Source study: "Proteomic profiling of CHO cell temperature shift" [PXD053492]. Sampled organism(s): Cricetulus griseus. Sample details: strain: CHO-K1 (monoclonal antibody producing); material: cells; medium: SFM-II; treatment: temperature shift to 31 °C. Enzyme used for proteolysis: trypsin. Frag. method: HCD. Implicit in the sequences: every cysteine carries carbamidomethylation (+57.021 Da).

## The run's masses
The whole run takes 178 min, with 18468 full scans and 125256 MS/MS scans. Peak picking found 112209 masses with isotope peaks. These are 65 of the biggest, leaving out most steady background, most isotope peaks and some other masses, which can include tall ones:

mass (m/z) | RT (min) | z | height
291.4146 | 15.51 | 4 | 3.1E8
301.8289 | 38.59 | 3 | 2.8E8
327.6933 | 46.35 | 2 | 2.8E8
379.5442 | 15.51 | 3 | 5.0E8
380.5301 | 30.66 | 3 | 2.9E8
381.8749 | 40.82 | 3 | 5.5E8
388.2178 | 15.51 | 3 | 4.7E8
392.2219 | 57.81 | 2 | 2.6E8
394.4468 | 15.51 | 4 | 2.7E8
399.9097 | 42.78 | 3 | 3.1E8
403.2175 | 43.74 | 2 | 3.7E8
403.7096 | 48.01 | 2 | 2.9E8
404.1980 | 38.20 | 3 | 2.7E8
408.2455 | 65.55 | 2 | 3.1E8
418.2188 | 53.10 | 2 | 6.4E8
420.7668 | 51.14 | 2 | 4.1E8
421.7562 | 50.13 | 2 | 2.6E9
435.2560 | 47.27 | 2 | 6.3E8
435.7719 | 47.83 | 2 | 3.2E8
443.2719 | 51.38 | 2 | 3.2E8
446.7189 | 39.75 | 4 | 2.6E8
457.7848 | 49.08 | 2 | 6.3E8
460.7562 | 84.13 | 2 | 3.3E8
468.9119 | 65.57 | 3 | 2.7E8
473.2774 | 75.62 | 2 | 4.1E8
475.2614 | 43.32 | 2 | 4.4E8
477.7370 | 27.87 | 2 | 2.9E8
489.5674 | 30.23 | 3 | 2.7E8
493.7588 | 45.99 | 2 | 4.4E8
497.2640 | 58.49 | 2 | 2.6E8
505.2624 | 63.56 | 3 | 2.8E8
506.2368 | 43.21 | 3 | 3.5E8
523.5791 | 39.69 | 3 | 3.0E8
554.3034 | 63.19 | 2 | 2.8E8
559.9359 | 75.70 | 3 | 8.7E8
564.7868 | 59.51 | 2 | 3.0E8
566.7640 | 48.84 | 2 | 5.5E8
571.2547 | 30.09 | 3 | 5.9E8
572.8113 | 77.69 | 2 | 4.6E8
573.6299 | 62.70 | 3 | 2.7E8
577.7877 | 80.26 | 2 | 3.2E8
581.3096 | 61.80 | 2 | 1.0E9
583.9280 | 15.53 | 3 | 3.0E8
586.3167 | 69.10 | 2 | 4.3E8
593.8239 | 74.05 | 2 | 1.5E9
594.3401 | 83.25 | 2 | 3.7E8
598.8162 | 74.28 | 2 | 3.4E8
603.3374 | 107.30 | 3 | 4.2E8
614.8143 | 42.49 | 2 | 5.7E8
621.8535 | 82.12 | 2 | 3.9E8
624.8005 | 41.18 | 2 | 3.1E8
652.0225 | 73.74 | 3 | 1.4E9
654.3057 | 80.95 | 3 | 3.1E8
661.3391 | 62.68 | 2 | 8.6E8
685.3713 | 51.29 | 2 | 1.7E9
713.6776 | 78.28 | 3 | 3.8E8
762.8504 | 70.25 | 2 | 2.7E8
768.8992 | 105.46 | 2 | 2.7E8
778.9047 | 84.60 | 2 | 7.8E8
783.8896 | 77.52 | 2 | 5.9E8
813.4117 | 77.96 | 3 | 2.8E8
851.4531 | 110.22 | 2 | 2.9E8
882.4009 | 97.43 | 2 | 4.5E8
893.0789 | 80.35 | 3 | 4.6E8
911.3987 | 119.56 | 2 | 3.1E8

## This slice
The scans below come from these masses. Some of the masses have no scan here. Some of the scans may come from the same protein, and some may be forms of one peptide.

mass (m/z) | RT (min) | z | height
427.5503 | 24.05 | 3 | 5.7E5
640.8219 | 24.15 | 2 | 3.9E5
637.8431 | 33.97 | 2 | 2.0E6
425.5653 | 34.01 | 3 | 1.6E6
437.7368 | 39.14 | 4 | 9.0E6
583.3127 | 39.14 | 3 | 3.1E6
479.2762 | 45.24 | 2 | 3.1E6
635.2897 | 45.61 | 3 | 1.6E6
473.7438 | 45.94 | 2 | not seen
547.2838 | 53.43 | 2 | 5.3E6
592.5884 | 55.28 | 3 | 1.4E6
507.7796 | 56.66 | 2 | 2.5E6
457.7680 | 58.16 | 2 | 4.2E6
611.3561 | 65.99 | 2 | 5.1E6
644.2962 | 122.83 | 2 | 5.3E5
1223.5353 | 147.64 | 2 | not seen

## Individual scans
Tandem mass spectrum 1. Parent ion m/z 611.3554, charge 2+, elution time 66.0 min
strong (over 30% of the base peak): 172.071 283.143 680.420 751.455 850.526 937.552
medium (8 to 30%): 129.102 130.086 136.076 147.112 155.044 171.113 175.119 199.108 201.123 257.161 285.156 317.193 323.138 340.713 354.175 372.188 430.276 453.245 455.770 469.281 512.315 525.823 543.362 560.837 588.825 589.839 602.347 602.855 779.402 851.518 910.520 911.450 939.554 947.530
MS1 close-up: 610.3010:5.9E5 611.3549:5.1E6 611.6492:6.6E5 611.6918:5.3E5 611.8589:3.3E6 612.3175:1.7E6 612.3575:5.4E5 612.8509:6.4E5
Possible identities:
1) GNISVAHLLAAR (prob. 99%)
Fragment assignments:
- y7, 751.455
- y9, 937.552
- b2, 172.071
- y6, 680.420
- y8, 850.526
- y5, 543.362
- y4, 430.276
- y9(2+), 469.281
- y1, 175.119
- b4-H2O, 354.175
- y10(2+), 525.823
- b3, 285.156
- b4, 372.188
- b2-NH3, 155.044
- internal-VA, 171.113
- a3, 257.161
- precursor-H2O(2+), 602.347
- y6(2+), 340.713
- internal-IS, 201.123
- b5-H2O, 453.245
- y3, 317.193

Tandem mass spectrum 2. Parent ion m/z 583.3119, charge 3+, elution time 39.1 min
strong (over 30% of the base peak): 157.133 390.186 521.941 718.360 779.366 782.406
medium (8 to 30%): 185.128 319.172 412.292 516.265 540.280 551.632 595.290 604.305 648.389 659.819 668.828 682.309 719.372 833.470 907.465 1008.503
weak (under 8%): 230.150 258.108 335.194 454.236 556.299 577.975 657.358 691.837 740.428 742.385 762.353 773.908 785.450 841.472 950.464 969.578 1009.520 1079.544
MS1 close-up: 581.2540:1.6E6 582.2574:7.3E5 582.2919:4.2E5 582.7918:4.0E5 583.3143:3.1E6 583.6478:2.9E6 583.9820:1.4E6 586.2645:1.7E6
Possible identities:
1) AIKVEQATKPSFESGR (prob. 99%)
Fragment assignments:
- y7, 779.366
- y14(2+), 782.406
- a2, 157.133
- y14(3+), 521.941
- y13(2+), 718.360
- y7(2+), 390.186
- y12(2+), 668.828
- y6, 682.309
- y5, 595.290
- b4, 412.292
- y8, 907.465
- y3, 319.172
- y12-H2O(2+), 659.819
- y9, 1008.503
- b2, 185.128
- y11(2+), 604.305
- y10(2+), 540.280
- y8(2+), 454.236
- internal-TK, 230.150
- internal-EQ, 258.108
- y10, 1079.544
- b6(2+), 335.194
- b7, 740.428
- b8, 841.472
- b9, 969.578

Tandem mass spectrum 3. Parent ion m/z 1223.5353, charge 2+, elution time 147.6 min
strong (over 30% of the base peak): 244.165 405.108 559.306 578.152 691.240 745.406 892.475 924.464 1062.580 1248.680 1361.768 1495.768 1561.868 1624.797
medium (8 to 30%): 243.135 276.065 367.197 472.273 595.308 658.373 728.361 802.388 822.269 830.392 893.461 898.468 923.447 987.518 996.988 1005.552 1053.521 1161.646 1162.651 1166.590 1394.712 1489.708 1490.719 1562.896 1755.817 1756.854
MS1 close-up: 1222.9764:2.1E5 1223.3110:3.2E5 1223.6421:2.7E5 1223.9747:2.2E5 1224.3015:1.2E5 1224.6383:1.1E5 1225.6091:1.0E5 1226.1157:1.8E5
Possible identities:
1) [+42.0106]-MECDLMETDILESLEDLGYK (prob. 99%)
Fragment assignments:
- b4, 578.152
- internal-ECD, 405.108
- b5, 691.240
- y14, 1624.797
- y13, 1495.768
- y8, 924.464
- y9, 1053.521
- y15, 1755.817
- y3, 367.197
- y10, 1166.590
- b6, 822.269
- y12, 1394.712
- y5, 595.308

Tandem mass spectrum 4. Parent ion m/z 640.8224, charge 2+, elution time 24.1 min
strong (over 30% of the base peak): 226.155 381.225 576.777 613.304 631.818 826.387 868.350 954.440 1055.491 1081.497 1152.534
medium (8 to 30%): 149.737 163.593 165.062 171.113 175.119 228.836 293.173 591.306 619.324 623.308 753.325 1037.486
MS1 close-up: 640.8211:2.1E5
Possible identities:
1) KPTQTNIYCR (prob. 99%)
Fragment assignments:
- y9, 1152.534
- precursor-H2O(2+), 631.818
- y8, 1055.491
- y9(2+), 576.777
- b2, 226.155
- y7, 954.440
- y6, 826.387
- y8-H2O, 1037.486
- y1, 175.119

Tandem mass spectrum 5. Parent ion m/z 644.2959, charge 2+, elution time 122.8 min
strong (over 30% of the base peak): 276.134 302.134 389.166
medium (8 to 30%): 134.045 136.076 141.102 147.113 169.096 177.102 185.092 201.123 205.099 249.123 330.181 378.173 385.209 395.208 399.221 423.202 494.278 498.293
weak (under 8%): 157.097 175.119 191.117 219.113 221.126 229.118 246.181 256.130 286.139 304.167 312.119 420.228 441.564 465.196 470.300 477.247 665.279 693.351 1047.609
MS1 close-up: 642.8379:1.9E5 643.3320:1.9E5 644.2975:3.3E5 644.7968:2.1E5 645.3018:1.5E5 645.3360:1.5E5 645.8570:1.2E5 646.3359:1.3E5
Possible identities:
1) GFAFVTFESPAD (prob. 99%)
Fragment assignments:
- y3, 302.134
- b3, 276.134
- y4, 389.166
- a2, 177.102
- b2, 205.099
- internal-PA, 169.096
- b4, 423.202
- y1, 134.045
- internal-PA-CO, 141.102
- internal-VT, 201.123
- internal-SP, 185.092
- internal-TF, 249.123
- a4, 395.208
- internal-SPA, 256.130
- internal-TF-CO, 221.126
- internal-FA, 219.113
- internal-SP-CO, 157.097
- internal-TFES, 465.196
- y6, 665.279
- internal-FA-CO, 191.117

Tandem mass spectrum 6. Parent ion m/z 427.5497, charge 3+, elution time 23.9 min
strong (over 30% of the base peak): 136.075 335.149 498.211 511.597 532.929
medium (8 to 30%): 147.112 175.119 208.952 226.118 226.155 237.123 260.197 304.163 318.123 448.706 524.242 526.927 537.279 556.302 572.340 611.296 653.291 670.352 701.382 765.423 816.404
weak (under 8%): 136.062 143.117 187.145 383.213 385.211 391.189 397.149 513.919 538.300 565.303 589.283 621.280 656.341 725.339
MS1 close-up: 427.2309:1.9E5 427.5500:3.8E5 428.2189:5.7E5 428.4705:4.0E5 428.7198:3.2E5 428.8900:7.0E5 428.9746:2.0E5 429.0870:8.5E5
Possible identities:
1) KPTQTNIYCR (prob. 99%)
Fragment assignments:
- y3, 498.211
- y2, 335.149
- immonium Y, 136.075
- y1, 175.119
- b6, 670.352
- y4, 611.296
- b7-H2O, 765.423
- b2, 226.155
- y2-NH3, 318.123
- b5, 556.302
- b5-H2O, 538.300
- b7-H2O(2+), 383.213
- y5, 725.339

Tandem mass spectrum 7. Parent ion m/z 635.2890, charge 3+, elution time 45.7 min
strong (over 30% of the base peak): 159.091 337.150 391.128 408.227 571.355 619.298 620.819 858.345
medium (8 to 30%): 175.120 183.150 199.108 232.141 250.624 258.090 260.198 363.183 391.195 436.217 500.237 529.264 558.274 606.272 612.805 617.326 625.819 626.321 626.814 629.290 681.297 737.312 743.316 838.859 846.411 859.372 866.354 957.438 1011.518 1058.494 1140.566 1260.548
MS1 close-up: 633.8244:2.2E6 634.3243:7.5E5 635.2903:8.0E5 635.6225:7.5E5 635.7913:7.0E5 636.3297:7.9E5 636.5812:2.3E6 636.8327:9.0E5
Possible identities:
1) KVEWTSDTVDNEHMGR (prob. 99%)
Fragment assignments:
- immonium W, 159.091
- y7, 858.345
- b5-H2O, 626.321
- y5, 629.290
- y6, 743.316
- y4, 500.237
- y1, 175.120
- b7, 846.411
- y8, 957.438
- y11, 1260.548
- y3, 363.183
- y4(2+), 250.624
- y14(2+), 838.859
- y2, 232.141
- y12(2+), 681.297
- y9, 1058.494

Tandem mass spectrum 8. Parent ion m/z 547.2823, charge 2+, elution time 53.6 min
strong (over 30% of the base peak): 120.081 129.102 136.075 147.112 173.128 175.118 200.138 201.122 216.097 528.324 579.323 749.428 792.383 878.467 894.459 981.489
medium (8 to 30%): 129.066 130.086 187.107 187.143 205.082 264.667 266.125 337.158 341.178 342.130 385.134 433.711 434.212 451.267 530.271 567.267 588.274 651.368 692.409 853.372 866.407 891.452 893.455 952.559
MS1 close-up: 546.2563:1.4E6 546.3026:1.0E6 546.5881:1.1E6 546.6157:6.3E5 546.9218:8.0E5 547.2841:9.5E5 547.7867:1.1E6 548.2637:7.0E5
Possible identities:
1) TNEGIQYLR (prob. 99%)
Fragment assignments:
- y7, 878.467
- y6, 749.428
- y4, 579.323
- b2, 216.097
- immonium Y, 136.075
- y1, 175.118
- y3, 451.267
- b4-NH3, 385.134
- y5, 692.409

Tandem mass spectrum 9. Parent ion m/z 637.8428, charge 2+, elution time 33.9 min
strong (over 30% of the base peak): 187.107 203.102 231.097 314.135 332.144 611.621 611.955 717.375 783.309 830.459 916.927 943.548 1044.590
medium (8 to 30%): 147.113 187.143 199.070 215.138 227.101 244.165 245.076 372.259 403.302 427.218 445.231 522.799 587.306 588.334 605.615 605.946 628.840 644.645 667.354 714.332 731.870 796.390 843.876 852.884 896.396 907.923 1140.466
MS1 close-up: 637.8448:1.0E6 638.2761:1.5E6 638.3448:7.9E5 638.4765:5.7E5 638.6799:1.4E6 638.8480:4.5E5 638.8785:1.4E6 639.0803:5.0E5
Possible identities:
1) TETIIETDKPK (prob. 99%)
Fragment assignments:
- y7, 830.459
- b2, 231.097
- y6, 717.375
- y9, 1044.590
- b3, 332.144
- a2, 203.102
- y8, 943.548
- b3-H2O, 314.135
- y5, 588.334
- b4-H2O, 427.218
- internal-TI-CO, 187.143
- y9(2+), 522.799
- internal-TI, 215.138
- precursor-H2O(2+), 628.840
- y2, 244.165
- y1, 147.113
- y3, 372.259
- b4, 445.231

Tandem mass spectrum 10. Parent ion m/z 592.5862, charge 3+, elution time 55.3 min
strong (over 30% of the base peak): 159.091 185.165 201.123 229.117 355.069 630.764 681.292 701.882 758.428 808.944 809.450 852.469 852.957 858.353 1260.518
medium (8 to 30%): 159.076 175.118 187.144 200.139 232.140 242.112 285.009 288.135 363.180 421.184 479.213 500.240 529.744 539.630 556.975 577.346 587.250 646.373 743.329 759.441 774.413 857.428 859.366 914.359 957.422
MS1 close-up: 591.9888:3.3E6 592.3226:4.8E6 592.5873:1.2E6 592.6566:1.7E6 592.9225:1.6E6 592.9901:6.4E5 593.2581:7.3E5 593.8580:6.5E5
Relative to scan 7, the neutral mass is about 128.11 Da lighter. Recurring here: scan 7's y1, y2, y3, y4, y6, y7, y8 and y12(2+).
Possible identities:
1) VEWTSDTVDNEHMGR (prob. 90%)
Fragment assignments:
- a2, 201.123
- immonium W, 159.091
- y7, 858.353
- y11(2+), 630.764
- b2, 229.117
- y12(2+), 681.292
- y11, 1260.518
- y8, 957.422
- y2, 232.140
- internal-WT, 288.135
- y6, 743.329
- y4, 500.240
- y10(2+), 587.250
- y4-NH3(2+), 242.112
- y1, 175.118
- y3, 363.180
- y8(2+), 479.213
- y9(2+), 529.744

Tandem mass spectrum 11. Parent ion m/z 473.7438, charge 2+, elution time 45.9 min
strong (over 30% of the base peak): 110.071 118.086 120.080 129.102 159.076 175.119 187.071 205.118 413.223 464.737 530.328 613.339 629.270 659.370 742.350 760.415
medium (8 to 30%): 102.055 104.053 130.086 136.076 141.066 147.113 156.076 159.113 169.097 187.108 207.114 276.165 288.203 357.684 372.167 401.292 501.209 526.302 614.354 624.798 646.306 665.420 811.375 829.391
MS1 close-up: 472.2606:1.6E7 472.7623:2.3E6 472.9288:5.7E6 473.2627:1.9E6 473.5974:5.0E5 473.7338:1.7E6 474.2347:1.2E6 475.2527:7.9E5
Possible identities:
1) ADTEELIR (prob. 99%)
Fragment assignments:
- y4, 530.328
- y6, 760.415
- y1, 175.119
- b2, 187.071
- y5, 659.370
- precursor-H2O(2+), 464.737
- a2, 159.076
- immonium E, 102.055
- y2, 288.203

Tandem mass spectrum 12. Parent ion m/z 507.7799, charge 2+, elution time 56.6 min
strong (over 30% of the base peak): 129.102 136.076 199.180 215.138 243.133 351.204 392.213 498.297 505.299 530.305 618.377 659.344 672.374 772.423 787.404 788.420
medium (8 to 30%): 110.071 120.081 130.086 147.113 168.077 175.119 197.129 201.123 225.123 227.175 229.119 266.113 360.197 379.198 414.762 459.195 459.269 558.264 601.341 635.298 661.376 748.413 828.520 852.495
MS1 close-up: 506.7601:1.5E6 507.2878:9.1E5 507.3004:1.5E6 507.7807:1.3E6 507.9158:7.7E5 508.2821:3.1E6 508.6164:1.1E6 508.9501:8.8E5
Possible identities:
1) ELLEAVNAR (prob. 99%)
Fragment assignments:
- y5, 530.305
- y6, 659.344
- a2, 215.138
- y7, 772.423
- b2, 243.133
- y4, 459.269
- y1, 175.119
- y3, 360.197
- b2-H2O, 225.123
Further peaks fit a co-eluting peptide: QGPLLIGSTK/2 at m/z 507.30, with y1 147.113, y4 392.213, y5 505.299, y6 618.377, y8 828.520

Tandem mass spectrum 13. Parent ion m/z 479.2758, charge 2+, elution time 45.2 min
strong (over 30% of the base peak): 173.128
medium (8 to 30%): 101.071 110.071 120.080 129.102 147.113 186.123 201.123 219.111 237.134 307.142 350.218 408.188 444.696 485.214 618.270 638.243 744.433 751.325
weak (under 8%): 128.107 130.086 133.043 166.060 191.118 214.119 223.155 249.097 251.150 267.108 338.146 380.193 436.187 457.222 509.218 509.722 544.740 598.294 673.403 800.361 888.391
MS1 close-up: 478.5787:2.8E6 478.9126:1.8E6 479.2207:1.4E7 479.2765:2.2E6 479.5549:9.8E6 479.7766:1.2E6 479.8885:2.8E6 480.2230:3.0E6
Possible identities:
1) NVASQLAVR (prob. 90%)
Fragment assignments:
- y7, 744.433
- a2, 186.123
- immonium Q, 101.071
- b2, 214.119
- y6, 673.403

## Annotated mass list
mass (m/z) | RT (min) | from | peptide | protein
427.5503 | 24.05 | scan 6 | KPTQTNIYCR | Protein PML (G3HEI4)
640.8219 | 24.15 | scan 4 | KPTQTNIYCR | Protein PML (G3HEI4)
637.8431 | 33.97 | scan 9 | TETIIETDKPK | Arcn1
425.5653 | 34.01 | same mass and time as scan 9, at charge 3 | TETIIETDKPK | Arcn1
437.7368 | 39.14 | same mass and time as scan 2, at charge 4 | AIKVEQATKPSFESGR | Rbmx
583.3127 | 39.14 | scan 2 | AIKVEQATKPSFESGR | Rbmx
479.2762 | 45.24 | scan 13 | NVASQLAVR | Mrpl45
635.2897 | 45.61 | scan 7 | KVEWTSDTVDNEHMGR | Ppp1r11
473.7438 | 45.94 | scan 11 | ADTEELIR | Protein PML (G3HEI4)
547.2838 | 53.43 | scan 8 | TNEGIQYLR | Rps10
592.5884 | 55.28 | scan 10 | VEWTSDTVDNEHMGR | Ppp1r11
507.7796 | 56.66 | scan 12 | ELLEAVNAR | Protein PML (G3HEI4)
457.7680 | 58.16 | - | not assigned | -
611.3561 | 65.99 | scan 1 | GNISVAHLLAAR | Fam98a
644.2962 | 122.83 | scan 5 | GFAFVTFESPAD | Rbmx
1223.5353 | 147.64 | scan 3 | [+42.0106]-MECDLMETDILESLEDLGYK | Fam98a

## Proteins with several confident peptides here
- Scans 1 and 3: 2 peptides of Protein FAM98A isoform X2 (Fam98a, A0A9J7GFW7). These scans cover residues 24-43 and 284-295 of its 545 residues.
- Scans 2 and 5: 2 peptides of Heterogeneous nuclear ribonucleoprotein G-like 1-like protein (Rbmx, A0A061I1F0). These scans cover residues 72-83 and 100-115 of its 413 residues.
- Scans 4, 6, 11 and 12: 3 peptides of Protein PML (I79_008968, G3HEI4). These scans cover residues 147-156, 224-231 and 247-255 of its 540 residues.
- Scans 7 and 10: 2 peptides of E3 ubiquitin-protein ligase PPP1R11 (Ppp1r11, G3HVU9). These scans cover residues 40-55 of its 126 residues.